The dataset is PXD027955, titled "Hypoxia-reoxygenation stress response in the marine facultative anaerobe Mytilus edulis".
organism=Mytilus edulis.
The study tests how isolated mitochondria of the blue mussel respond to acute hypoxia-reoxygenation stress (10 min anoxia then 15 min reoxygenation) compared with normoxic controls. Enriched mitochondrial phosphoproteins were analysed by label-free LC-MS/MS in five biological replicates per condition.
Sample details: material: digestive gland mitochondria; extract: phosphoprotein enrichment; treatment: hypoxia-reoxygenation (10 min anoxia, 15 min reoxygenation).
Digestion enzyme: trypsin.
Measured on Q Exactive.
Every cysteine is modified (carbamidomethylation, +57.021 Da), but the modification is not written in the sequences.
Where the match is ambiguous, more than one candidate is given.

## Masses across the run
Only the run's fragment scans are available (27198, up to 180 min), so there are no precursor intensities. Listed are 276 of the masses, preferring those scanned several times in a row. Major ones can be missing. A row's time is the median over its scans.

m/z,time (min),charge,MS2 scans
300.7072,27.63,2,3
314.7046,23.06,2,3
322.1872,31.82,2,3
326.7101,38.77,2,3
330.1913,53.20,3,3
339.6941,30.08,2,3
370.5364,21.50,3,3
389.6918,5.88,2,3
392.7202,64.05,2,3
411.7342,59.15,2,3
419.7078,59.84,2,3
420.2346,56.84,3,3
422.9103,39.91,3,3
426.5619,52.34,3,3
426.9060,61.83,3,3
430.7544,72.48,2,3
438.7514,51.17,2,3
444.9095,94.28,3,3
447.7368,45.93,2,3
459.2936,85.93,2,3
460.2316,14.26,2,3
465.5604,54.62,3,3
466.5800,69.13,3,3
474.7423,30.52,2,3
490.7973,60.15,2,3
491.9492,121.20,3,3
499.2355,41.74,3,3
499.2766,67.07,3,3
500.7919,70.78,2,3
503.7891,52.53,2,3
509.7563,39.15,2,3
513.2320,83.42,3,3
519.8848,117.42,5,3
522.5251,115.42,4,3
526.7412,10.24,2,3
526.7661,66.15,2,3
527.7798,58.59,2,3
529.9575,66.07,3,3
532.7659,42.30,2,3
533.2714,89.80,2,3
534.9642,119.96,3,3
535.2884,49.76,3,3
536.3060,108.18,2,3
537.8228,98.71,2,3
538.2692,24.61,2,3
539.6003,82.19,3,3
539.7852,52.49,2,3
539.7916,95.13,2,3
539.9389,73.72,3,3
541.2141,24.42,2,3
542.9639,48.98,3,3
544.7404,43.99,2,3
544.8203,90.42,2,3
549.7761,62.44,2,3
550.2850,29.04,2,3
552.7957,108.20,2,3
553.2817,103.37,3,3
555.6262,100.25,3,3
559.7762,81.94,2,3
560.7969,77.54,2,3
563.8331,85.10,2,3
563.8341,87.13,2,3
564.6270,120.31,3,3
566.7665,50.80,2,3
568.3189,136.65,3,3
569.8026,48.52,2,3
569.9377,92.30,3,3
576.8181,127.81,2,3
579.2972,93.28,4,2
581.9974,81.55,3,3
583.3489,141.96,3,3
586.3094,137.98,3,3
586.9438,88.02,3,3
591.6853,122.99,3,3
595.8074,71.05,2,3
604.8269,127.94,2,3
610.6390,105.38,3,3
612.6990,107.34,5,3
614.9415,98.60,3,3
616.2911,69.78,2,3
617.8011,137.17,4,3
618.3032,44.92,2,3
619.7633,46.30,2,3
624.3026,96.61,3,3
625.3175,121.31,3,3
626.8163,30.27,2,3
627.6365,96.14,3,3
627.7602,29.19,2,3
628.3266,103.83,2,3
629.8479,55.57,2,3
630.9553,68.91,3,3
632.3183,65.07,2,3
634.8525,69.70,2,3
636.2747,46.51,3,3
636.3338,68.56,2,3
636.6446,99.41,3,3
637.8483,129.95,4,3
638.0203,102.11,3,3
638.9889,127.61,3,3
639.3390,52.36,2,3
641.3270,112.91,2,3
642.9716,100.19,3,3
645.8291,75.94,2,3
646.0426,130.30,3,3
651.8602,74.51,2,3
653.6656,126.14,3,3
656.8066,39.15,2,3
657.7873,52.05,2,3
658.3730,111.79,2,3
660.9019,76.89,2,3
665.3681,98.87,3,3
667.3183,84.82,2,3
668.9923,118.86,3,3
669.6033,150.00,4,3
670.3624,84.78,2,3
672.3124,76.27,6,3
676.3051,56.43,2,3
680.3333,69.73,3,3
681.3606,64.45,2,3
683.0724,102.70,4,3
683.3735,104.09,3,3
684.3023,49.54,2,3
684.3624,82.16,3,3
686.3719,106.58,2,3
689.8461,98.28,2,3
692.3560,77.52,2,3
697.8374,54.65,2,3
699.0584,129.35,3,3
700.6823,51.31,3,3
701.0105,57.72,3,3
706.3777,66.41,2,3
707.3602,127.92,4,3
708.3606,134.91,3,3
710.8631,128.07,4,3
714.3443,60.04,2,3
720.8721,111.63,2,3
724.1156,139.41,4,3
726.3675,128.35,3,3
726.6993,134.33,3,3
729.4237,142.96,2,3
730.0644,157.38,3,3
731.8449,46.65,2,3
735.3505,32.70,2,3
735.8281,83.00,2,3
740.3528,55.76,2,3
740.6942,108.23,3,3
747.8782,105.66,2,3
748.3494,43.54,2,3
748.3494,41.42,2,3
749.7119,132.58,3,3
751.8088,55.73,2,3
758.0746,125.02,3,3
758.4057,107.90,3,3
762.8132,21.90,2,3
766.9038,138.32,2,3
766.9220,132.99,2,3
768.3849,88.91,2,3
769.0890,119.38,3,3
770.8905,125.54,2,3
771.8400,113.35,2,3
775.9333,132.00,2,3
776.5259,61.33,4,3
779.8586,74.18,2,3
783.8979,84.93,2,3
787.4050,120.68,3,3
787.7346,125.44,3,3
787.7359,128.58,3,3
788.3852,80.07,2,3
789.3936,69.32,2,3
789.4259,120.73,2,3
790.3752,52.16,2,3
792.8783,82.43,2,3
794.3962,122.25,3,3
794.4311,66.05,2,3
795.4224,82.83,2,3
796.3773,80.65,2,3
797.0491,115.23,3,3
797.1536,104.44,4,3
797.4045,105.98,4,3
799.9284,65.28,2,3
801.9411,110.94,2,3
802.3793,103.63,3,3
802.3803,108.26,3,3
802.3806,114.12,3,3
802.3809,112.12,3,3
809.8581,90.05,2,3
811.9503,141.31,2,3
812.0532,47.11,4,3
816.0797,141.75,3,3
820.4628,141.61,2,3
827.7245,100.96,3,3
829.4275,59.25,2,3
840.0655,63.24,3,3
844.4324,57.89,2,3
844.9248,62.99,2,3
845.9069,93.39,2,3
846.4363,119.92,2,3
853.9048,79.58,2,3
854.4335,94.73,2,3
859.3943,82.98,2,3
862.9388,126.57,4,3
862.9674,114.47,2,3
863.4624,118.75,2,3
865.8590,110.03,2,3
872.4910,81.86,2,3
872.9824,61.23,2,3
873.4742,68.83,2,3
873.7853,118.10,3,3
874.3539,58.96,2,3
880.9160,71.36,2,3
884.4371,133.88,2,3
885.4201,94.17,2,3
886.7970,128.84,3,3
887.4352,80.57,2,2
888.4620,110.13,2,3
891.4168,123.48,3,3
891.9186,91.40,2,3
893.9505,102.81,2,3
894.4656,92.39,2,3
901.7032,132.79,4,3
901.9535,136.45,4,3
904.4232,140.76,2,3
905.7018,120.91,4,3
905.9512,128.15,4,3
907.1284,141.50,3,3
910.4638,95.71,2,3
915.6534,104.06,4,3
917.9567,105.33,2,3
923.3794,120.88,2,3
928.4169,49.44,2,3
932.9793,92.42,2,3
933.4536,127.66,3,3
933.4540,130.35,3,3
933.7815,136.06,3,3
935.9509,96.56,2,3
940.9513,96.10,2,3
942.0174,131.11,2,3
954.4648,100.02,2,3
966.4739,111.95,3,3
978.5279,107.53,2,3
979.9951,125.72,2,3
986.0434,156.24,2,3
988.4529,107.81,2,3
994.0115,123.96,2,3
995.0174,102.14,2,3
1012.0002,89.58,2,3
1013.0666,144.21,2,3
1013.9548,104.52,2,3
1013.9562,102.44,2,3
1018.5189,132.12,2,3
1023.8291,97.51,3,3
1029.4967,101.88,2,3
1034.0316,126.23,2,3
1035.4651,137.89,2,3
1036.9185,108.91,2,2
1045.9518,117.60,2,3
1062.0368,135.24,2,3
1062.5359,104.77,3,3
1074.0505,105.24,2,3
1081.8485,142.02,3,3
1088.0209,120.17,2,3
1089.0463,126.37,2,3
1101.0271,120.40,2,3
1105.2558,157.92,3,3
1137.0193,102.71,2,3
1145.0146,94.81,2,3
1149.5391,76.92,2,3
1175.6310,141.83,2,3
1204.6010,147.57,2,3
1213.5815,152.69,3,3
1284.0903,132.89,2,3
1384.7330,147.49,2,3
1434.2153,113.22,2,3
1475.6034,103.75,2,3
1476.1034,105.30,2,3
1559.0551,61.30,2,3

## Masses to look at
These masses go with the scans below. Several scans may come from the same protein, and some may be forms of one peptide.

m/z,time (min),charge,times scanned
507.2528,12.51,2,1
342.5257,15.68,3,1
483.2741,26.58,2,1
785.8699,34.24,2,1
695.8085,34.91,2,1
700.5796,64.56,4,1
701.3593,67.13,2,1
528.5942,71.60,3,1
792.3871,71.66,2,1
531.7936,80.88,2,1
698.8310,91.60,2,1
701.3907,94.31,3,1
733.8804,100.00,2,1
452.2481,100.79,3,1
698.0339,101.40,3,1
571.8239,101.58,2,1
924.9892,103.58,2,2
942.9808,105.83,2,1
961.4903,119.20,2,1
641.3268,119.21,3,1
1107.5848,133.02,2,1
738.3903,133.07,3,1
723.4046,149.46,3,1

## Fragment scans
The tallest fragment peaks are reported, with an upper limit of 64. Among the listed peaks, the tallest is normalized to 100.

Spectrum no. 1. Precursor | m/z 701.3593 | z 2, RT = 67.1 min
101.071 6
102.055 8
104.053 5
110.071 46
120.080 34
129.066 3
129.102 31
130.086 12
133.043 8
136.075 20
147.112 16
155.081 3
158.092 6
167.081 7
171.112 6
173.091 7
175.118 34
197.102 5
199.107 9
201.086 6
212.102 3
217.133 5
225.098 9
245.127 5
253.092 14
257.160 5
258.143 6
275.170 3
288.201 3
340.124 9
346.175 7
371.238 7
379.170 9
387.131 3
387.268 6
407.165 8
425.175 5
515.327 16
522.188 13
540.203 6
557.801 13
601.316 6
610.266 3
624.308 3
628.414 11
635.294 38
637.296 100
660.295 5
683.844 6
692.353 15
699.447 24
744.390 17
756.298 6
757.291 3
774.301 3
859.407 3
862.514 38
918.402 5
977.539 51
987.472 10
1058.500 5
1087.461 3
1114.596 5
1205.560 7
Proposed peptide: EASHDYAIQVLR, 0.99
Source protein: MPDZ (MEDL_60735, A0A8S3V2I2)
Labelled peaks:
| m/z | ion |
|---|---|
| 101.071 | Q immonium |
| 102.055 | a1 |
| 110.071 | H immonium |
| 136.075 | Y immonium |
| 158.092 | y1-17 |
| 173.091 | a2 |
| 175.118 | y1 |
| 197.102 | int(SH-28) |
| 201.086 | b2 |
| 225.098 | int(SH) |
| 253.092 | int(HD) |
| 288.201 | y2 |
| 340.124 | int(SHD) |
| 387.268 | y3 |
| 407.165 | b4-18 |
| 425.175 | b4 |
| 515.327 | y4 |
| 522.188 | b5-18 |
| 540.203 | b5 |
| 557.801 | y9^2+ |
| 601.316 | y10^2+ |
| 628.414 | y5 |
| 692.353 | parent-18^2+ |
| 699.447 | y6 |
| 756.298 | b7-18 |
| 774.301 | b7 |
| 862.514 | y7 |
| 977.539 | y8 |
| 1114.596 | y9 |

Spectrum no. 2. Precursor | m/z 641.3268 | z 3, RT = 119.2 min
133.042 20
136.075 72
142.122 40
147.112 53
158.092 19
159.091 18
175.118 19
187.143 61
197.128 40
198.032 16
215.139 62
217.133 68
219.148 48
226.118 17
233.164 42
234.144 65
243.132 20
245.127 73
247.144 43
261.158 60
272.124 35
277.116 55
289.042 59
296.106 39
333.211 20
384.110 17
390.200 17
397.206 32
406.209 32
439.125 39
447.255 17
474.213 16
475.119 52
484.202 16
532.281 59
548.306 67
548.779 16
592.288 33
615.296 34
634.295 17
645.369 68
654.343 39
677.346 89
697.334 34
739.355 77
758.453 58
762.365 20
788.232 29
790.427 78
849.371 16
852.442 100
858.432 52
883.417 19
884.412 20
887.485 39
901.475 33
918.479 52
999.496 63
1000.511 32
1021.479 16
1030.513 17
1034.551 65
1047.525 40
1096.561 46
Proposed peptide: ITEDGVFLEQLETNVSK, 0.99
Source protein: E4.2.1.2A (MEDL_34923, A0A8S3SXM3)
Labelled peaks:
| m/z | ion |
|---|---|
| 147.112 | y1 |
| 187.143 | a2 |
| 197.128 | b2-18 |
| 215.139 | b2 |
| 234.144 | y2 |
| 272.124 | int(DGV) |
| 333.211 | y3 |
| 390.200 | int(FLE) |
| 447.255 | y4 |
| 548.306 | y5 |
| 615.296 | b6 |
| 654.343 | y11^2+ |
| 677.346 | y6 |
| 762.365 | b7 |
| 790.427 | y7 |
| 918.479 | y8 |
| 1030.513 | y9-17 |
| 1047.525 | y9 |

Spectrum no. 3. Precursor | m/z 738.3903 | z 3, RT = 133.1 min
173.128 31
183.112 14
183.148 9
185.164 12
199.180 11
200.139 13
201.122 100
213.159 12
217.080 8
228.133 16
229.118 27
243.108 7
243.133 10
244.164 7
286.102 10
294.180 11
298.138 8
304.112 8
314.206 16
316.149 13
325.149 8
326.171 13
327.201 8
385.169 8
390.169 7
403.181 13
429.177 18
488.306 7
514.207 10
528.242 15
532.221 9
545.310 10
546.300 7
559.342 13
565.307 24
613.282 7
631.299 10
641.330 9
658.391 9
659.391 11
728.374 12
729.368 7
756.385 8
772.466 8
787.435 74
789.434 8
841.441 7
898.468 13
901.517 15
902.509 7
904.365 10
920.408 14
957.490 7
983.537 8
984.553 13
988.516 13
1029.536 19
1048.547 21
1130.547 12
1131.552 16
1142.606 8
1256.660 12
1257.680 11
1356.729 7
Proposed peptide: DLSSEVVQVNLNQPMAEVLK, 0.99
Source protein: E4.2.1.2A (MEDL_34923, A0A8S3SXM3)
Labelled peaks:
| m/z | ion |
|---|---|
| 185.164 | int(VL-28) |
| 200.139 | int(VQ-28) |
| 201.122 | a2 |
| 213.159 | int(VL) |
| 217.080 | int(SE) |
| 228.133 | int(VQ) |
| 229.118 | b2 |
| 243.108 | int(NQ) |
| 286.102 | int(SSE-18) |
| 298.138 | b3-18 |
| 304.112 | int(SSE) |
| 316.149 | b3 |
| 327.201 | int(VVQ) |
| 385.169 | b4-18 |
| 403.181 | b4 |
| 429.177 | int(PMAE) |
| 488.306 | y4 |
| 514.207 | b5-18 |
| 532.221 | b5 |
| 559.342 | y5 |
| 613.282 | b6-18 |
| 641.330 | int(PMAEVL) |
| 787.435 | y7 |
| 898.468 | y8-17 |
| 957.490 | b9 |
| 1029.536 | y9 |
| 1256.660 | y11 |

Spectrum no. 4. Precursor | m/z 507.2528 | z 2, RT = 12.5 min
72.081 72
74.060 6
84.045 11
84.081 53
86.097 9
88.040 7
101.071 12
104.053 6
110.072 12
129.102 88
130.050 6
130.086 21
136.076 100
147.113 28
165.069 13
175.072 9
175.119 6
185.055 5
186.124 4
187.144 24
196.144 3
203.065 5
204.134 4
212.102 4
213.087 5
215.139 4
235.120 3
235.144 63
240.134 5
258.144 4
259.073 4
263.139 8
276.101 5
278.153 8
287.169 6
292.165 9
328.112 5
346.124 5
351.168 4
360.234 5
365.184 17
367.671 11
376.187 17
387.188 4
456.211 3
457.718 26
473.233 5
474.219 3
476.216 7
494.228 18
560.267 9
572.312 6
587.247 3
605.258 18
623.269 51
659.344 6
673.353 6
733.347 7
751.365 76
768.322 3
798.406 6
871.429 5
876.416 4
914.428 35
Proposed peptide: VYKEESMK, 0.99
Source protein: Large ribosomal subunit protein uL5 (MEDL_13007, A0A8S3QSS3)
Labelled peaks:
| m/z | ion |
|---|---|
| 72.081 | V immonium |
| 84.045 | E-18 immonium |
| 84.081 | K-17 immonium |
| 104.053 | M immonium |
| 129.102 | y1-18 |
| 130.086 | y1-17 |
| 136.076 | Y immonium |
| 147.113 | y1 |
| 235.144 | a2 |
| 240.134 | int(KE-18) |
| 258.144 | int(KE) |
| 263.139 | b2 |
| 278.153 | y2 |
| 292.165 | int(YK) |
| 328.112 | int(EES-18) |
| 346.124 | int(EES) |
| 365.184 | y3 |
| 367.671 | y6-17^2+ |
| 376.187 | y6^2+ |
| 387.188 | int(KEE) |
| 457.718 | y7^2+ |
| 474.219 | int(KEES) |
| 476.216 | y4-18 |
| 494.228 | y4 |
| 605.258 | y5-18 |
| 623.269 | y5 |
| 733.347 | y6-18 |
| 751.365 | y6 |
| 914.428 | y7 |

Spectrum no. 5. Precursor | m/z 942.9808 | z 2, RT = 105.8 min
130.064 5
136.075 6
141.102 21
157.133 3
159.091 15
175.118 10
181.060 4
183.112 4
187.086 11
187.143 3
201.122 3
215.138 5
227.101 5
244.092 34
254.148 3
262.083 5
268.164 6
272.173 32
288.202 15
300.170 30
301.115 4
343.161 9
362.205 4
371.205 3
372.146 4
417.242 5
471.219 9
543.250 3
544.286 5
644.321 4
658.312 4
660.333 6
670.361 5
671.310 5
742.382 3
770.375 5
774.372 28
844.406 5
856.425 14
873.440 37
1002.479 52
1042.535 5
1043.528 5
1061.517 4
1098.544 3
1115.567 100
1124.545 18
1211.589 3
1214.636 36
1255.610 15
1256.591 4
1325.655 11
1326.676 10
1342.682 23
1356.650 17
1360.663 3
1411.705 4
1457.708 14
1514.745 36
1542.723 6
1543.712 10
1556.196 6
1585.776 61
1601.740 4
Proposed peptide: LWAGDQVLEVNNEELR, 0.90
Source protein: MPDZ (MEDL_60735, A0A8S3V2I2)
Labelled peaks:
| m/z | ion |
|---|---|
| 159.091 | W immonium |
| 175.118 | y1 |
| 244.092 | int(DQ) |
| 272.173 | a2 |
| 288.202 | y2 |
| 300.170 | b2 |
| 301.115 | int(GDQ) |
| 343.161 | int(DQV) |
| 371.205 | b3 |
| 417.242 | y3 |
| 543.250 | b5 |
| 660.333 | y5 |
| 671.310 | b6 |
| 742.382 | a7 |
| 770.375 | b7 |
| 774.372 | y6 |
| 856.425 | y7-17 |
| 873.440 | y7 |
| 1002.479 | y8 |
| 1098.544 | y9-17 |
| 1115.567 | y9 |
| 1214.636 | y10 |
| 1325.655 | y11-17 |
| 1342.682 | y11 |
| 1457.708 | y12 |
| 1514.745 | y13 |
| 1585.776 | y14 |

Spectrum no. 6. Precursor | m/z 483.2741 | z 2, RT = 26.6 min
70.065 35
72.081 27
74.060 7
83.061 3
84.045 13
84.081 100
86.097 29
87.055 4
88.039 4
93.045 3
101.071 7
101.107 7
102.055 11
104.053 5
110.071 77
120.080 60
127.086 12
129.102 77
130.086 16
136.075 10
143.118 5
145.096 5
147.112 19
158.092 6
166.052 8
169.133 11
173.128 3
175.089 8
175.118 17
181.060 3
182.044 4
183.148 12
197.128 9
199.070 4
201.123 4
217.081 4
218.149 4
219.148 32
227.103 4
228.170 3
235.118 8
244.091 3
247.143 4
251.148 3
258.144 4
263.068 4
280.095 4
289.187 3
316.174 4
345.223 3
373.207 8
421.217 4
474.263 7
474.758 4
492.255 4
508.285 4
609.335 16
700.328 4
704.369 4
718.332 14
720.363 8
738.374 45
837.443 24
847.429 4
Proposed peptide: KVETYGIR, 0.99
Source protein: FARP2 (MEDL_32697, A0A8S3SGU1)
Labelled peaks:
| m/z | ion |
|---|---|
| 72.081 | V immonium |
| 74.060 | T immonium |
| 84.045 | E-18 immonium |
| 84.081 | K-17 immonium |
| 86.097 | L/I immonium |
| 101.107 | a1 |
| 102.055 | E immonium |
| 136.075 | Y immonium |
| 158.092 | y1-17 |
| 175.118 | y1 |
| 228.170 | b2 |
| 345.223 | y3 |
| 474.263 | parent-18^2+ |
| 474.758 | parent-17^2+ |
| 508.285 | y4 |
| 609.335 | y5 |
| 720.363 | y6-18 |
| 738.374 | y6 |
| 837.443 | y7 |

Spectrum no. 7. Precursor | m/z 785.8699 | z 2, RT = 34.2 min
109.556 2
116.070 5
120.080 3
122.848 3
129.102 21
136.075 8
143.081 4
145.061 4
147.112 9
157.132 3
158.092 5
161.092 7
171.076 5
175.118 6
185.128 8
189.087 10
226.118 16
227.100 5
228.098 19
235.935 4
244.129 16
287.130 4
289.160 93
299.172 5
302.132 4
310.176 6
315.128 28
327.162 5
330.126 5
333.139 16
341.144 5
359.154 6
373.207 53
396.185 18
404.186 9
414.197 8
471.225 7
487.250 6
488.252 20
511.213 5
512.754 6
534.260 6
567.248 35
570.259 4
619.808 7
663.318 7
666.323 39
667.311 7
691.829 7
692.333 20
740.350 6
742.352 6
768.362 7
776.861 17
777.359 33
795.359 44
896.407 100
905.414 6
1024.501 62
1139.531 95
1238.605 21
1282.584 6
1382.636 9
Proposed peptide: STGSVDKTEVYDGGR, 0.99
Source protein: Band 7 domain-containing protein (MEDL_66011, A0A8S3VLI8)
Labelled peaks:
| m/z | ion |
|---|---|
| 136.075 | Y immonium |
| 145.061 | int(GS) |
| 158.092 | y1-17 |
| 161.092 | a2 |
| 171.076 | b2-18 |
| 175.118 | y1 |
| 189.087 | b2 |
| 228.098 | b3-18 |
| 244.129 | int(DK) |
| 289.160 | y3 |
| 302.132 | int(SVD) |
| 315.128 | b4-18 |
| 333.139 | b4 |
| 359.154 | int(GSVD) |
| 404.186 | y4 |
| 414.197 | b5-18 |
| 512.754 | y9^2+ |
| 567.248 | y5 |
| 619.808 | y11^2+ |
| 663.318 | y12^2+ |
| 666.323 | y6 |
| 691.829 | y13^2+ |
| 742.352 | y14^2+ |
| 776.861 | parent-18^2+ |
| 777.359 | parent-17^2+ |
| 795.359 | y7 |
| 896.407 | y8 |
| 905.414 | b9 |
| 1024.501 | y9 |
| 1139.531 | y10 |
| 1238.605 | y11 |
| 1282.584 | b12 |
| 1382.636 | y13 |

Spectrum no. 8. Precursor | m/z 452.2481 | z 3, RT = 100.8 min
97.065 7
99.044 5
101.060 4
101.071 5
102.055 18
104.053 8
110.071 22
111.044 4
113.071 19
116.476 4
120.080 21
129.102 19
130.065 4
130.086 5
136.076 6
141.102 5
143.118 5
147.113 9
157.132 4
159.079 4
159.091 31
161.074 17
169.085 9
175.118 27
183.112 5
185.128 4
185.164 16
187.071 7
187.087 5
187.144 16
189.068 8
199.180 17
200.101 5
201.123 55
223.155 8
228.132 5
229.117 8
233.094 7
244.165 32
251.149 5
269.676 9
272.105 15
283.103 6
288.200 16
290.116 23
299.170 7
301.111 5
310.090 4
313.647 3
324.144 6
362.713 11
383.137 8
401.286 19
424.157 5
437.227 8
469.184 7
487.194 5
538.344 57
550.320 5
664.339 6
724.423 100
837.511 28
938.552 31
Proposed peptide: VEGMTIWHILR, 0.99
Source protein: NRT (MEDL_68682, A0A8S3VPR2)
Labelled peaks:
| m/z | ion |
|---|---|
| 102.055 | E immonium |
| 104.053 | M immonium |
| 110.071 | H immonium |
| 159.091 | W immonium |
| 161.074 | int(GM-28) |
| 175.118 | y1 |
| 187.071 | int(EG) |
| 189.068 | int(GM) |
| 201.123 | a2 |
| 223.155 | int(HI-28) |
| 229.117 | b2 |
| 233.094 | int(MT) |
| 251.149 | int(HI) |
| 269.676 | y4^2+ |
| 272.105 | int(GMT-18) |
| 288.200 | y2 |
| 290.116 | int(GMT) |
| 324.144 | int(WH) |
| 362.713 | y5^2+ |
| 401.286 | y3 |
| 437.227 | int(IWH) |
| 538.344 | y4 |
| 724.423 | y5 |
| 837.511 | y6 |
| 938.552 | y7 |

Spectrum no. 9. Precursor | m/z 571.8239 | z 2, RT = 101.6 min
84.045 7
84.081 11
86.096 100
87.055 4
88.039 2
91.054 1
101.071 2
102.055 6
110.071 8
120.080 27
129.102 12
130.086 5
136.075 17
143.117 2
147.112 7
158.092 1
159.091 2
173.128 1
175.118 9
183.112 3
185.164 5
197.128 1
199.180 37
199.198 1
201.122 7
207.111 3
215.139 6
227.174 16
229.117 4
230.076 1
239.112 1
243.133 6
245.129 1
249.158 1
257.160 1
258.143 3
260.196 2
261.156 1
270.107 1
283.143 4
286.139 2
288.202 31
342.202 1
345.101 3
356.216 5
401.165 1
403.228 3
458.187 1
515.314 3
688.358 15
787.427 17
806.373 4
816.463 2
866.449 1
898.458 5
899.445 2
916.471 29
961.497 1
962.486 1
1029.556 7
Proposed peptide: ILEVDGIDLR, 0.99
Source protein: MPDZ (MEDL_60735, A0A8S3V2I2)
Labelled peaks:
| m/z | ion |
|---|---|
| 84.045 | E-18 immonium |
| 86.096 | L/I immonium |
| 88.039 | D immonium |
| 102.055 | E immonium |
| 158.092 | y1-17 |
| 175.118 | y1 |
| 199.180 | a2 |
| 201.122 | int(EV-28) |
| 215.139 | int(LE-28) |
| 227.174 | b2 |
| 229.117 | int(EV) |
| 243.133 | int(LE) |
| 286.139 | int(DGI) |
| 288.202 | y2 |
| 342.202 | int(LEV) |
| 356.216 | b3 |
| 401.165 | int(EVDG) |
| 403.228 | y3 |
| 688.358 | y6 |
| 787.427 | y7 |
| 898.458 | y8-18 |
| 899.445 | y8-17 |
| 916.471 | y8 |
| 1029.556 | y9 |

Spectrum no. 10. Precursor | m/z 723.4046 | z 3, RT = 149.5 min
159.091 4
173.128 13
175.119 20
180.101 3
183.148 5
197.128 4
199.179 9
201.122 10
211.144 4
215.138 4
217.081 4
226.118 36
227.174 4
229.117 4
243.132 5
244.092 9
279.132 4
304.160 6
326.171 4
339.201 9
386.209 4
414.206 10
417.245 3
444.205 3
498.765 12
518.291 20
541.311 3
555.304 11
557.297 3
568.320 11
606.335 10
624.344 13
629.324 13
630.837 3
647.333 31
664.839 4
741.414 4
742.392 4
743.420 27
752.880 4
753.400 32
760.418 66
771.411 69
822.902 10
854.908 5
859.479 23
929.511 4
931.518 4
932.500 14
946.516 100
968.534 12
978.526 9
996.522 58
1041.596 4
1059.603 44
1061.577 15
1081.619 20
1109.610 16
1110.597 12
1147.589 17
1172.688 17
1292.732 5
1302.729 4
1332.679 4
Proposed peptide: EQRPLFPQILSVLETLER, 0.99
Source protein: non-specific serine/threonine protein kinase (MEDL_29255, A0A8S3S356)
Labelled peaks:
| m/z | ion |
|---|---|
| 173.128 | int(LS-28) |
| 175.119 | y1 |
| 183.148 | int(PL-28) |
| 197.128 | int(TL-18) |
| 199.179 | int(IL-28) |
| 201.122 | int(LS) |
| 211.144 | int(PL) |
| 215.138 | int(TL) |
| 226.118 | int(PQ) |
| 227.174 | int(IL) |
| 243.132 | int(LE) |
| 304.160 | y2 |
| 339.201 | int(PQI) |
| 386.209 | b6^2+ |
| 414.206 | b3 |
| 417.245 | y3 |
| 498.765 | b8^2+ |
| 518.291 | y4 |
| 555.304 | b9^2+ |
| 606.335 | b5-18 |
| 624.344 | b5 |
| 629.324 | y5-18 |
| 647.333 | y5 |
| 743.420 | a6 |
| 753.400 | b6-18 |
| 760.418 | y6 |
| 771.411 | b6 |
| 859.479 | y7 |
| 946.516 | y8 |
| 996.522 | b8 |
| 1041.596 | y9-18 |
| 1059.603 | y9 |
| 1109.610 | b9 |
| 1172.688 | y10 |

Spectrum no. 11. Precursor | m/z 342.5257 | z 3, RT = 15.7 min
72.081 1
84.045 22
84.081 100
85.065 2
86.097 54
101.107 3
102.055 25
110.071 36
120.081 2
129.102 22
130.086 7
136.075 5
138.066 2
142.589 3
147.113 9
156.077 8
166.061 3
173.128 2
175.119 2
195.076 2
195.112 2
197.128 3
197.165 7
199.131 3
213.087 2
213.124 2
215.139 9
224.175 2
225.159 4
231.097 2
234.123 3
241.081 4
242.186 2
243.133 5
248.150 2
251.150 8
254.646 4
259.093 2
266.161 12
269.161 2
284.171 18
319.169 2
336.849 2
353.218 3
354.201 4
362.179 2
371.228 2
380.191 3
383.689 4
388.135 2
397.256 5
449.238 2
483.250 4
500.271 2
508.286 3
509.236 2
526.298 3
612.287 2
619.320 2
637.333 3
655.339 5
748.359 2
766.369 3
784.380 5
Proposed peptide: KLEEEIHK, 0.98
Source protein: E4.2.1.2A (MEDL_34923, A0A8S3SXM3)
Labelled peaks:
| m/z | ion |
|---|---|
| 84.045 | E-18 immonium |
| 84.081 | K-17 immonium |
| 86.097 | L/I immonium |
| 101.107 | a1 |
| 102.055 | E immonium |
| 110.071 | H immonium |
| 129.102 | y1-18 |
| 130.086 | y1-17 |
| 142.589 | y2^2+ |
| 147.113 | y1 |
| 199.131 | y3^2+ |
| 215.139 | int(LE-28) |
| 224.175 | b2-18 |
| 225.159 | b2-17 |
| 231.097 | int(EE-28) |
| 241.081 | int(EE-18) |
| 242.186 | b2 |
| 243.133 | int(LE) |
| 251.150 | int(IH) |
| 254.646 | y4-18^2+ |
| 259.093 | int(EE) |
| 266.161 | y2-18 |
| 284.171 | y2 |
| 319.169 | y5-18^2+ |
| 336.849 | parent-17^3+ |
| 353.218 | b3-18 |
| 354.201 | b3-17 |
| 362.179 | int(EIH-18) |
| 371.228 | b3 |
| 380.191 | int(EIH) |
| 383.689 | y6-18^2+ |
| 388.135 | int(EEE) |
| 397.256 | y3 |
| 449.238 | y7^2+ |
| 500.271 | b4 |
| 508.286 | y4-18 |
| 509.236 | int(EEIH) |
| 526.298 | y4 |
| 612.287 | b5-17 |
| 637.333 | y5-18 |
| 655.339 | y5 |
| 766.369 | y6-18 |
| 784.380 | y6 |

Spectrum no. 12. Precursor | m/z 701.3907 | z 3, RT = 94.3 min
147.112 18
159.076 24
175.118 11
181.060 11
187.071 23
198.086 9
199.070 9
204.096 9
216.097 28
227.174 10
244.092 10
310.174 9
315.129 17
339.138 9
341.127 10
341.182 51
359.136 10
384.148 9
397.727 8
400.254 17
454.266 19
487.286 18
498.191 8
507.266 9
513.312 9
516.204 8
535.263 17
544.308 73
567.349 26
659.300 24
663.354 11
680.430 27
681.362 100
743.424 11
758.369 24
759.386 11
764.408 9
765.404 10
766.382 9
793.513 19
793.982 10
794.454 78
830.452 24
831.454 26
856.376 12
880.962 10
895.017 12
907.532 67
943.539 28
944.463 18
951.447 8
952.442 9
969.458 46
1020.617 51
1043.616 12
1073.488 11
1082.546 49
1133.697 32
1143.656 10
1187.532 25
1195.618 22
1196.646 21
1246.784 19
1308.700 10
Proposed peptide: DAQSNPDKLLILIHGSGPVK, 0.99
Source protein: FAM172 family protein homolog CG10038,Cotranscriptional regulator FAM172A,Cotranscriptional regulator FAM172A homolog (MEDL_10307, A0A8S3QL95)
Labelled peaks:
| m/z | ion |
|---|---|
| 147.112 | y1 |
| 159.076 | a2 |
| 187.071 | b2 |
| 198.086 | int(QS-18) |
| 216.097 | int(QS) |
| 227.174 | int(LL) |
| 315.129 | b3 |
| 339.138 | int(HGSG) |
| 341.182 | y7^2+ |
| 384.148 | b4-18 |
| 397.727 | y8^2+ |
| 400.254 | y4 |
| 454.266 | y9^2+ |
| 487.286 | y5 |
| 498.191 | b5-18 |
| 516.204 | b5 |
| 544.308 | y6 |
| 567.349 | y11^2+ |
| 663.354 | y7-18 |
| 680.430 | int(PDKLLI) |
| 681.362 | y7 |
| 793.982 | y15^2+ |
| 794.454 | y8 |
| 856.376 | b8 |
| 907.532 | y9 |
| 951.447 | b9-18 |
| 952.442 | b9-17 |
| 969.458 | b9 |
| 1020.617 | y10 |
| 1082.546 | b10 |
| 1133.697 | y11 |
| 1195.618 | b11 |
| 1246.784 | y12 |
| 1308.700 | b12 |

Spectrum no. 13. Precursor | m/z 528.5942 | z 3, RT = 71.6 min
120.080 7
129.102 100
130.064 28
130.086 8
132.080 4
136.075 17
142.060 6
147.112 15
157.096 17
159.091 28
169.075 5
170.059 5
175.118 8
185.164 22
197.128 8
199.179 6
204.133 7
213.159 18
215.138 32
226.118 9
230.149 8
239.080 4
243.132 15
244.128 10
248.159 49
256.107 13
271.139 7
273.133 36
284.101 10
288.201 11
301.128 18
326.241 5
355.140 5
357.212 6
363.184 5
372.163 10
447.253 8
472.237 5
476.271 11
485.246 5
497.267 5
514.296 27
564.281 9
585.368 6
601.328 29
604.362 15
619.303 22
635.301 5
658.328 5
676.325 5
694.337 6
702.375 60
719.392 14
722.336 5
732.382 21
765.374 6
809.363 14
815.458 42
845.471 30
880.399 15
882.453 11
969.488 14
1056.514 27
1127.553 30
Proposed peptide: GVNWASSYDKLDTK, 0.99
Source protein: FAM172 family protein homolog CG10038,Cotranscriptional regulator FAM172A,Cotranscriptional regulator FAM172A homolog (MEDL_10307, A0A8S3QL95)
Labelled peaks:
| m/z | ion |
|---|---|
| 129.102 | a2 |
| 130.086 | y1-17 |
| 136.075 | Y immonium |
| 147.112 | y1 |
| 157.096 | b2 |
| 159.091 | W immonium |
| 230.149 | y2-18 |
| 244.128 | int(DK) |
| 248.159 | y2 |
| 271.139 | b3 |
| 273.133 | int(NW-28) |
| 301.128 | int(NW) |
| 357.212 | int(DKL) |
| 363.184 | y3 |
| 372.163 | int(NWA) |
| 472.237 | int(DKLD) |
| 476.271 | y4 |
| 485.246 | y8^2+ |
| 564.281 | y10^2+ |
| 604.362 | y5 |
| 719.392 | y6 |
| 882.453 | y7 |
| 969.488 | y8 |
| 1056.514 | y9 |
| 1127.553 | y10 |
Probably mixed in: ELLTSPELR/2 at m/z 529.30, with y1 175.118, b2 243.132, y2 288.201, y4 514.296, y5 601.328, y6 702.375, y7 815.458

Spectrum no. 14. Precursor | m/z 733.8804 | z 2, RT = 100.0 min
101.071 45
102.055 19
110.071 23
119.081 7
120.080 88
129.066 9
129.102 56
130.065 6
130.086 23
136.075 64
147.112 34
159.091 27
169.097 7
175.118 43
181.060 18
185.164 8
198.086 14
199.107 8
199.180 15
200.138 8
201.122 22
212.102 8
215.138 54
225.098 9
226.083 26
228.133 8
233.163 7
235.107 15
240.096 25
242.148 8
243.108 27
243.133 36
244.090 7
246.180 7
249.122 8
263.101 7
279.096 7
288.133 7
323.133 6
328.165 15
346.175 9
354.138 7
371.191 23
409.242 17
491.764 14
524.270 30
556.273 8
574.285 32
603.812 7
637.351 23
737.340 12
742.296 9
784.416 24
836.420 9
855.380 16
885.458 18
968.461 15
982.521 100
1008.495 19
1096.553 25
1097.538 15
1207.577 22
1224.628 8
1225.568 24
Proposed peptide: IEQNPTFLDYVK, 0.99
Source protein: Nicotinic receptor-associated protein 1,Protein BONZAI 1,Copine-E,Copine-5,Protein BONZAI 2,Copine-8,Copine-1,Copine-2,Copine-A,Copine-4,Copine-B,Cop ine-9,Copine-7,Copine-6,Copine-3 (MEDL_12388, A0A8S3QL98)
Labelled peaks:
| m/z | ion |
|---|---|
| 101.071 | Q immonium |
| 102.055 | E immonium |
| 120.080 | F immonium |
| 129.102 | y1-18 |
| 130.086 | y1-17 |
| 136.075 | Y immonium |
| 147.112 | y1 |
| 199.107 | int(PT) |
| 212.102 | int(NP) |
| 215.138 | a2 |
| 243.108 | int(QN) |
| 243.133 | b2 |
| 246.180 | y2 |
| 249.122 | int(TF) |
| 279.096 | int(DY) |
| 328.165 | int(PTF-18) |
| 346.175 | int(PTF) |
| 371.191 | b3 |
| 409.242 | y3 |
| 491.764 | y8^2+ |
| 524.270 | y4 |
| 574.285 | int(PTFLD) |
| 603.812 | y10-18^2+ |
| 637.351 | y5 |
| 784.416 | y6 |
| 982.521 | y8 |
| 1096.553 | y9 |
| 1224.628 | y10 |

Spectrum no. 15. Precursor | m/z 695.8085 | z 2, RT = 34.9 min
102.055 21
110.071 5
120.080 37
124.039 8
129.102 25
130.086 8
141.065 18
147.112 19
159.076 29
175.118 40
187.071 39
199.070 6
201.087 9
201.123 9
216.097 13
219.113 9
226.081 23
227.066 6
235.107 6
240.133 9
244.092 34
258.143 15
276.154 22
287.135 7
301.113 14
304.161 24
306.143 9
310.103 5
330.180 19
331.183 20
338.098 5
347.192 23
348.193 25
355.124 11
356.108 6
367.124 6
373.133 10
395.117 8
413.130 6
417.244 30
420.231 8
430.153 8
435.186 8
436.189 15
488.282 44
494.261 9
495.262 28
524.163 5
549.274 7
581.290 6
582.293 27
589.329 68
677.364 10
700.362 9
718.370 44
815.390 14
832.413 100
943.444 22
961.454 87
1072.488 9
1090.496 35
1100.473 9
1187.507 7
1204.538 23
Proposed peptide: GENEENETALER, 0.99
Source protein: NRT (MEDL_68682, A0A8S3VPR2)
Labelled peaks:
| m/z | ion |
|---|---|
| 102.055 | E immonium |
| 159.076 | a2 |
| 175.118 | y1 |
| 187.071 | b2 |
| 216.097 | int(EN-28) |
| 226.081 | int(EN-18) |
| 244.092 | int(EN) |
| 287.135 | y2-17 |
| 301.113 | b3 |
| 304.161 | y2 |
| 355.124 | int(ENE-18) |
| 373.133 | int(ENE) |
| 413.130 | b4-17 |
| 417.244 | y3 |
| 430.153 | b4 |
| 488.282 | y4 |
| 589.329 | y5 |
| 700.362 | y6-18 |
| 718.370 | y6 |
| 815.390 | y7-17 |
| 832.413 | y7 |
| 943.444 | y8-18 |
| 961.454 | y8 |
| 1072.488 | y9-18 |
| 1090.496 | y9 |
| 1187.507 | y10-17 |
| 1204.538 | y10 |

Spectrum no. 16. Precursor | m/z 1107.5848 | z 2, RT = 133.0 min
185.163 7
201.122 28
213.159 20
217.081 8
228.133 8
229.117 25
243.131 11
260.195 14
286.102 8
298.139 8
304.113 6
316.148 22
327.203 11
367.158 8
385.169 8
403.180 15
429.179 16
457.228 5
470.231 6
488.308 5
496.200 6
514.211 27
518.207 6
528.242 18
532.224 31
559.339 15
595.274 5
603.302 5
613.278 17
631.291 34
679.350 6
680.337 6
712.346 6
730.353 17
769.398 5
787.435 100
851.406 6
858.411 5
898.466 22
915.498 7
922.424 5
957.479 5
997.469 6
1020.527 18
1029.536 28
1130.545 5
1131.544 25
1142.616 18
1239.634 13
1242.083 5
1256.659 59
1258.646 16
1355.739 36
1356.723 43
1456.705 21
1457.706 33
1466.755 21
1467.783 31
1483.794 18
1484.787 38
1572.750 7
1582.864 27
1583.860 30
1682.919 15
Proposed peptide: DLSSEVVQVNLNQPMAEVLK isolated at M+1, 0.99
Source protein: E4.2.1.2A (MEDL_34923, A0A8S3SXM3)
Labelled peaks:
| m/z | ion |
|---|---|
| 185.163 | int(VL-28) |
| 201.122 | a2 |
| 213.159 | int(VL) |
| 217.081 | int(SE) |
| 228.133 | int(VQ) |
| 229.117 | b2 |
| 260.195 | y2 |
| 286.102 | int(SSE-18) |
| 298.139 | b3-18 |
| 304.113 | int(SSE) |
| 316.148 | b3 |
| 327.203 | int(VVQ) |
| 385.169 | b4-18 |
| 403.180 | b4 |
| 429.179 | int(PMAE) |
| 470.231 | int(NLNQ) |
| 488.308 | y4 |
| 514.211 | b5-18 |
| 528.242 | int(PMAEV) |
| 532.224 | b5 |
| 559.339 | y5 |
| 613.278 | b6-18 |
| 631.291 | b6 |
| 712.346 | b7-18 |
| 730.353 | b7 |
| 787.435 | y7 |
| 858.411 | b8 |
| 898.466 | y8-17 |
| 915.498 | y8 |
| 957.479 | b9 |
| 1029.536 | y9 |
| 1142.616 | y10 |
| 1239.634 | y11-17 |
| 1256.659 | y11 |
| 1355.739 | y12 |
| 1466.755 | y13-17 |
| 1483.794 | y13 |
| 1484.787 | y13 M+1 |
| 1582.864 | y14 |
| 1583.860 | y14 M+1 |

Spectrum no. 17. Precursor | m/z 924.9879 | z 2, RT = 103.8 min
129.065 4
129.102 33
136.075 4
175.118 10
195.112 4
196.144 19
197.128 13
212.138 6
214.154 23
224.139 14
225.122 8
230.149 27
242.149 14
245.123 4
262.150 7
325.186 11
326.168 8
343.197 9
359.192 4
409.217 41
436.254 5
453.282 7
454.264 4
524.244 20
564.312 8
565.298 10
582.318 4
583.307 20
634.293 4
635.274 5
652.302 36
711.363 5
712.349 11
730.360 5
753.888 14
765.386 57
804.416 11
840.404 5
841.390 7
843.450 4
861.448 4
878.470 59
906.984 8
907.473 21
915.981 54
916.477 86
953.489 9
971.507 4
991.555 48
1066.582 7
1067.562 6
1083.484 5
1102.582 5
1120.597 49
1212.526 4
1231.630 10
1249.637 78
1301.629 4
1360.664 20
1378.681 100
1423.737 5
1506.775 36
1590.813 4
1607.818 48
Proposed peptide: QLTKEEELLLQDFSR, 0.99
Source protein: Translocon-associated protein subunit gamma (MEDL_4920, A0A8S3Q549)
Labelled peaks:
| m/z | ion |
|---|---|
| 175.118 | y1 |
| 212.138 | int(TK-18) |
| 214.154 | a2 |
| 224.139 | b2-18 |
| 225.122 | b2-17 |
| 230.149 | int(TK) |
| 242.149 | b2 |
| 245.123 | y2-17 |
| 262.150 | y2 |
| 325.186 | b3-18 |
| 326.168 | b3-17 |
| 343.197 | b3 |
| 359.192 | int(TKE) |
| 409.217 | y3 |
| 453.282 | b4-18 |
| 454.264 | b4-17 |
| 524.244 | y4 |
| 582.318 | b5-18 |
| 583.307 | b5-17 |
| 634.293 | y5-18 |
| 635.274 | y5-17 |
| 652.302 | y5 |
| 711.363 | b6-18 |
| 712.349 | b6-17 |
| 753.888 | y12^2+ |
| 765.386 | y6 |
| 804.416 | y13^2+ |
| 840.404 | b7-18 |
| 841.390 | b7-17 |
| 861.448 | y7-17 |
| 878.470 | y7 |
| 915.981 | parent-18^2+ |
| 916.477 | parent-17^2+ |
| 953.489 | b8-18 |
| 971.507 | b8 |
| 991.555 | y8 |
| 1066.582 | b9-18 |
| 1067.562 | b9-17 |
| 1102.582 | y9-18 |
| 1120.597 | y9 |
| 1231.630 | y10-18 |
| 1249.637 | y10 |
| 1360.664 | y11-18 |
| 1378.681 | y11 |
| 1423.737 | b12-17 |
| 1506.775 | y12 |
| 1607.818 | y13 |

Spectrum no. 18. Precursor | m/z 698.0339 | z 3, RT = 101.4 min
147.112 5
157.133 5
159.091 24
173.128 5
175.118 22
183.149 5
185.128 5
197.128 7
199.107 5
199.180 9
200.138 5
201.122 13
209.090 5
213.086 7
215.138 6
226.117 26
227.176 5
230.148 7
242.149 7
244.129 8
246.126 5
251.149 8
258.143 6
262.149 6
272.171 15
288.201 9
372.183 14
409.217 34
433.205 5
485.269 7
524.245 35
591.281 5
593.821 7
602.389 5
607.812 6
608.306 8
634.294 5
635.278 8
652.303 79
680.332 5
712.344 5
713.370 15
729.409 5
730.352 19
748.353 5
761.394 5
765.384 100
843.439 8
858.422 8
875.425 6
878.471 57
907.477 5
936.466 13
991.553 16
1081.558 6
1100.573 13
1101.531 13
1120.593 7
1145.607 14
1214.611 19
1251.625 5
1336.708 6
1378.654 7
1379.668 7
Compared with scan 17, the neutral mass is about 243.12 Da heavier. Shared peaks include scan 17's y3, y4, y5, y6, y7, y8, y9 and y11. Moved by the same mass: that scan's b2 to 485.269 (b4 here), b8 to 1214.611 (b10 here).
Proposed peptide: N[Deamidated]KQLTKEEELLLQDFSR, 0.80; NKQ[Deamidated]LTKEEELLLQDFSR, 0.10
Too few site-determining ions to place the modification firmly.
Source protein: Translocon-associated protein subunit gamma (MEDL_4920, A0A8S3Q549)
Labelled peaks (best match):
| m/z | ion |
|---|---|
| 175.118 | y1 |
| 197.128 | int(LT-18) |
| 199.180 | int(LL-28) |
| 215.138 | int(LT) |
| 226.117 | b2-18 |
| 227.176 | int(LL) |
| 230.148 | int(TK) |
| 242.149 | int(QL) |
| 244.129 | b2 |
| 258.143 | int(KE) |
| 262.149 | y2 |
| 372.183 | b3 |
| 409.217 | y3 |
| 485.269 | b4 |
| 524.245 | y4 |
| 607.812 | b10^2+ |
| 634.294 | y5-18 |
| 635.278 | y5-17 |
| 652.303 | y5 |
| 748.353 | y6-17 |
| 765.384 | y6 |
| 843.439 | b7 |
| 878.471 | y7 |
| 991.553 | y8 |
| 1101.531 | b9 |
| 1120.593 | y9 |
| 1214.611 | b10 |
| 1378.654 | y11 |
| 1379.668 | y11 M+1 |

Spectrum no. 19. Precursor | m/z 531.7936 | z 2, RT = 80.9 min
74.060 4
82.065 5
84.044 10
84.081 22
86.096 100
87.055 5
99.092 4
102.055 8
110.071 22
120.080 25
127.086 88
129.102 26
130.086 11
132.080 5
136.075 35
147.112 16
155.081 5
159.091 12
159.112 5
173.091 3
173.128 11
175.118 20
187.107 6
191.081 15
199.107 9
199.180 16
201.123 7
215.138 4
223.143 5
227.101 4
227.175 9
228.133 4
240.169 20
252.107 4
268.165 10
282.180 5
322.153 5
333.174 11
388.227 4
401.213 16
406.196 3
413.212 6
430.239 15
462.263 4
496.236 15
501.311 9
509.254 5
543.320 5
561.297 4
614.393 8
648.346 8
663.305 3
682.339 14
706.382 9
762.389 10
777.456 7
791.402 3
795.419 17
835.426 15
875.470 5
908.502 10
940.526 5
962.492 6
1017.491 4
Proposed peptide: VSLNWSSIR isolated at M+1, 0.90
Source protein: ALS2 (MEDL_54296, A0A8S3UIG8)
Labelled peaks:
| m/z | ion |
|---|---|
| 86.096 | L/I immonium |
| 87.055 | N immonium |
| 159.091 | W immonium |
| 159.112 | a2 |
| 175.118 | y1 |
| 187.107 | b2 |
| 282.180 | b3-18 |
| 462.263 | y4 |
| 648.346 | y5 |
| 762.389 | y6 |
| 875.470 | y7 |
| 962.492 | y8 |

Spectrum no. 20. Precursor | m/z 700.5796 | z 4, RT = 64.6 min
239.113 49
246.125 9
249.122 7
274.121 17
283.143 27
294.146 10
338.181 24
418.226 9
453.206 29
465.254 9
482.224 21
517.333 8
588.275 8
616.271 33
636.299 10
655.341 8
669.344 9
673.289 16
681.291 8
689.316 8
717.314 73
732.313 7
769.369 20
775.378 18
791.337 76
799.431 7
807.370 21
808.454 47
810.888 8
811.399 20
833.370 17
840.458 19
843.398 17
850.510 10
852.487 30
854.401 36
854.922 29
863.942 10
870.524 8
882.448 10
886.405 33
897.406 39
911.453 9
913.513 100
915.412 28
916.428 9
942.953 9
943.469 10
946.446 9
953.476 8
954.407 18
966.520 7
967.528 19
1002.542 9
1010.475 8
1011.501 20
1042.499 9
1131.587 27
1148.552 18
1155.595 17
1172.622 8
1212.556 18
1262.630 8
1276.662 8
Proposed peptide: THVDYTPTLSAGTDKHELTSYTSM[Oxidation]K, 0.90
Source protein: FAM172 family protein homolog CG10038,Cotranscriptional regulator FAM172A,Cotranscriptional regulator FAM172A homolog (MEDL_10307, A0A8S3QL95)
Labelled peaks:
| m/z | ion |
|---|---|
| 239.113 | b2 |
| 294.146 | y2 |
| 338.181 | b3 |
| 418.226 | y4-64 |
| 453.206 | b4 |
| 482.224 | y4 |
| 588.275 | a5 |
| 616.271 | b5 |
| 689.316 | a6 |
| 717.314 | b6 |
| 732.313 | y6 |
| 769.369 | y7-64 |
| 807.370 | y14^2+ |
| 833.370 | y7 |
| 854.401 | y23^3+ |
| 882.448 | y8-64 |
| 886.405 | y16^2+ |
| 897.406 | b8-18 |
| 915.412 | b8 |
| 942.953 | y17^2+ |
| 946.446 | y8 |
| 1010.475 | b9-18 |
| 1148.552 | y10-64 |
| 1212.556 | y10 |

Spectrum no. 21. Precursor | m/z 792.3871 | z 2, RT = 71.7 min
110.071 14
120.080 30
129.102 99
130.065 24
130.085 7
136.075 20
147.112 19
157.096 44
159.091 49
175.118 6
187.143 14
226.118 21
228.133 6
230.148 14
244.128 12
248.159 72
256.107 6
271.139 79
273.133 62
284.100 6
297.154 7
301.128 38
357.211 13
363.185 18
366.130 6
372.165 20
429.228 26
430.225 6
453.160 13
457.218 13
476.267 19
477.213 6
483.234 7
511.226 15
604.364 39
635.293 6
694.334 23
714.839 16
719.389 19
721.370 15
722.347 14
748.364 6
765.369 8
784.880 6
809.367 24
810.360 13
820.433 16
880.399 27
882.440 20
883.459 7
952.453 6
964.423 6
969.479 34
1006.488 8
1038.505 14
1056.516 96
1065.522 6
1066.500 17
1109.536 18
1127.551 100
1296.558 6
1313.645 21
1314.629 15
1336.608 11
The same neutral mass as scan 13, in a different charge state and at about the same time. The peaks in common include that scan's y2, y3, y4, y5, y6, y8, y9 and y10.
Proposed peptide: GVNWASSYDKLDTK, 0.99
Source protein: FAM172 family protein homolog CG10038,Cotranscriptional regulator FAM172A,Cotranscriptional regulator FAM172A homolog (MEDL_10307, A0A8S3QL95)
Labelled peaks:
| m/z | ion |
|---|---|
| 129.102 | a2 |
| 130.085 | y1-17 |
| 136.075 | Y immonium |
| 147.112 | y1 |
| 157.096 | b2 |
| 159.091 | W immonium |
| 230.148 | y2-18 |
| 244.128 | int(DK) |
| 248.159 | y2 |
| 271.139 | b3 |
| 273.133 | int(NW-28) |
| 301.128 | int(NW) |
| 357.211 | int(DKL) |
| 363.185 | y3 |
| 366.130 | int(SYD) |
| 372.165 | int(NWA) |
| 453.160 | int(SSYD) |
| 457.218 | b4 |
| 476.267 | y4 |
| 511.226 | b5-17 |
| 604.364 | y5 |
| 719.389 | y6 |
| 952.453 | y8-17 |
| 969.479 | y8 |
| 1038.505 | y9-18 |
| 1056.516 | y9 |
| 1109.536 | y10-18 |
| 1127.551 | y10 |
| 1336.608 | b12 |

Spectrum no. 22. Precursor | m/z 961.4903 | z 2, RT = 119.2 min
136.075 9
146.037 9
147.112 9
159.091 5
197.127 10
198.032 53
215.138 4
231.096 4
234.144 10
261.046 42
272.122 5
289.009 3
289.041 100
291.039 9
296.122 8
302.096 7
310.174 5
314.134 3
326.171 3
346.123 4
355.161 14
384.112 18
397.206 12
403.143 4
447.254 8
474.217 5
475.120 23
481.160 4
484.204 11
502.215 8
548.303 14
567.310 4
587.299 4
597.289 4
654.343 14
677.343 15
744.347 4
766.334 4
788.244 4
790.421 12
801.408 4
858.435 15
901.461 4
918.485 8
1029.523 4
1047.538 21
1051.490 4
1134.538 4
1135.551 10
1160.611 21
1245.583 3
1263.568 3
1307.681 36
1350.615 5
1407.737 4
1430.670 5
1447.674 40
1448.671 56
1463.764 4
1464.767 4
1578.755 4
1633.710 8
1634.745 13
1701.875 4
Same neutral mass as scan 2, in a different charge state and at about the same time. Recurring here: that scan's y1, y2, y4, y5, y6, y7, y8 and y11^2+.
Proposed peptide: ITEDGVFLEQLETNVSK, 0.99
Source protein: E4.2.1.2A (MEDL_34923, A0A8S3SXM3)
Labelled peaks:
| m/z | ion |
|---|---|
| 147.112 | y1 |
| 197.127 | b2-18 |
| 215.138 | b2 |
| 234.144 | y2 |
| 272.122 | int(DGV) |
| 302.096 | int(EDG) |
| 326.171 | b3-18 |
| 346.123 | int(TED) |
| 403.143 | int(TEDG) |
| 447.254 | y4 |
| 548.303 | y5 |
| 597.289 | b6-18 |
| 654.343 | y11^2+ |
| 677.343 | y6 |
| 744.347 | b7-18 |
| 790.421 | y7 |
| 901.461 | y8-17 |
| 918.485 | y8 |
| 1029.523 | y9-18 |
| 1160.611 | y10 |
| 1307.681 | y11 |
| 1463.764 | y13 |
| 1464.767 | y13 M+1 |

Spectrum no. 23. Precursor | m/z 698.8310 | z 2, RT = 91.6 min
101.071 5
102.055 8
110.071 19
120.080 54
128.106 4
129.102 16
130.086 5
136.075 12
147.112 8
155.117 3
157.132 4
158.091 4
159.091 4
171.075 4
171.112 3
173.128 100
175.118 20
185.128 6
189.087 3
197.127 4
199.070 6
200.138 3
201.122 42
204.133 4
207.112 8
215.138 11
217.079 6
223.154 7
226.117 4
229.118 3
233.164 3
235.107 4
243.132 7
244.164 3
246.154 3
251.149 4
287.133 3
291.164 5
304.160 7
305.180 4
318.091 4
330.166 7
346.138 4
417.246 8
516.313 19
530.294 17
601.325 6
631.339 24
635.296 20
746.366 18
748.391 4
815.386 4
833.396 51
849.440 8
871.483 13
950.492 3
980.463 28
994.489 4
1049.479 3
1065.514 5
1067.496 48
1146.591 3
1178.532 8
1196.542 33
Proposed peptide: SLESFSDDVIER, 0.99
Source protein: Uncharacterized protein (MEDL_38907, A0A8S3T4K1)
Labelled peaks:
| m/z | ion |
|---|---|
| 102.055 | E immonium |
| 120.080 | F immonium |
| 158.091 | y1-17 |
| 173.128 | a2 |
| 175.118 | y1 |
| 201.122 | b2 |
| 207.112 | int(SF-28) |
| 215.138 | int(LE-28) |
| 235.107 | int(SF) |
| 243.132 | int(LE) |
| 287.133 | y2-17 |
| 304.160 | y2 |
| 318.091 | int(SDD) |
| 330.166 | b3 |
| 417.246 | y3 |
| 516.313 | y4 |
| 631.339 | y5 |
| 746.366 | y6 |
| 815.386 | y7-18 |
| 833.396 | y7 |
| 980.463 | y8 |
| 1049.479 | y9-18 |
| 1067.496 | y9 |
| 1178.532 | y10-18 |
| 1196.542 | y10 |

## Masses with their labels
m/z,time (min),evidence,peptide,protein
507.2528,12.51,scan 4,VYKEESMK,Large ribosomal subunit protein uL5 (A0A8S3QSS3)
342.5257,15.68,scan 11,KLEEEIHK,E4.2.1.2A (A0A8S3SXM3)
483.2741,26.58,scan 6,KVETYGIR,FARP2 (A0A8S3SGU1)
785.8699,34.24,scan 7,STGSVDKTEVYDGGR,Band 7 domain-containing protein (A0A8S3VLI8)
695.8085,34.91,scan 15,GENEENETALER,NRT (A0A8S3VPR2)
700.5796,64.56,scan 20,THVDYTPTLSAGTDKHELTSYTSM[Oxidation]K,"FAM172 family protein homolog CG10038,Cotranscriptional regulator FAM172A,Cotranscriptional regulator FAM172A homolog (A0A8S3QL95)"
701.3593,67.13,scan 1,EASHDYAIQVLR,MPDZ (A0A8S3V2I2)
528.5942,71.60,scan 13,GVNWASSYDKLDTK,"FAM172 family protein homolog CG10038,Cotranscriptional regulator FAM172A,Cotranscriptional regulator FAM172A homolog (A0A8S3QL95)"
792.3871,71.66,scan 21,GVNWASSYDKLDTK,"FAM172 family protein homolog CG10038,Cotranscriptional regulator FAM172A,Cotranscriptional regulator FAM172A homolog (A0A8S3QL95)"
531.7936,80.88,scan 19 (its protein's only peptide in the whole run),VSLNWSSIR isolated at M+1,ALS2 (A0A8S3UIG8) (rests on one peptide)
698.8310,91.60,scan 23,SLESFSDDVIER,Uncharacterized protein (A0A8S3T4K1)
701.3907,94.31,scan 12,DAQSNPDKLLILIHGSGPVK,"FAM172 family protein homolog CG10038,Cotranscriptional regulator FAM172A,Cotranscriptional regulator FAM172A homolog (A0A8S3QL95)"
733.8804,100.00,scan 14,IEQNPTFLDYVK,"Nicotinic receptor-associated protein 1,Protein BONZAI 1,Copine-E,Copine-5,Protein BONZAI 2,Copine-8,Copine-1,Copine-2,Copine-A,Copine-4,Copine-B,Cop ine-9,Copine-7,Copine-6,Copine-3 (A0A8S3QL98)"
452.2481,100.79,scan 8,VEGMTIWHILR,NRT (A0A8S3VPR2)
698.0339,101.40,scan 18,N[Deamidated]KQLTKEEELLLQDFSR (site uncertain),Translocon-associated protein subunit gamma (A0A8S3Q549)
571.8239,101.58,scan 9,ILEVDGIDLR,MPDZ (A0A8S3V2I2)
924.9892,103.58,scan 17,QLTKEEELLLQDFSR,Translocon-associated protein subunit gamma (A0A8S3Q549)
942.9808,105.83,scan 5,LWAGDQVLEVNNEELR,MPDZ (A0A8S3V2I2)
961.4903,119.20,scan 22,ITEDGVFLEQLETNVSK,E4.2.1.2A (A0A8S3SXM3)
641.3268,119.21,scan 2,ITEDGVFLEQLETNVSK,E4.2.1.2A (A0A8S3SXM3)
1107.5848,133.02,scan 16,DLSSEVVQVNLNQPMAEVLK isolated at M+1,E4.2.1.2A (A0A8S3SXM3)
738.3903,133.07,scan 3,DLSSEVVQVNLNQPMAEVLK,E4.2.1.2A (A0A8S3SXM3)
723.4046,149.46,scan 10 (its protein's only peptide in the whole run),EQRPLFPQILSVLETLER,non-specific serine/threonine protein kinase (A0A8S3S356) (rests on one peptide)

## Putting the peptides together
- Scans 1, 5 and 9: 3 peptides of MPDZ (MEDL_60735, A0A8S3V2I2). These scans cover residues 607-616 and 1013-1040 of its 1249 residues.
- Scans 2, 3, 11, 16 and 22: 3 peptides of E4.2.1.2A (MEDL_34923, A0A8S3SXM3). These scans cover residues 411-418, 468-484 and 493-512 of its 658 residues.
- Scans 8 and 15: 2 peptides of NRT (MEDL_68682, A0A8S3VPR2). These scans cover residues 488-498 and 503-514 of its 514 residues.
- Scans 12, 13, 20 and 21: 3 peptides of FAM172 family protein homolog CG10038,Cotranscriptional regulator FAM172A,Cotranscriptional regulator FAM172A homolog (MEDL_10307, A0A8S3QL95). These scans cover residues 108-127, 261-274 and 277-301 of its 418 residues.
- Scans 17 and 18: 2 peptides of Translocon-associated protein subunit gamma (MEDL_4920, A0A8S3Q549). These scans cover residues 8-24 of its 185 residues.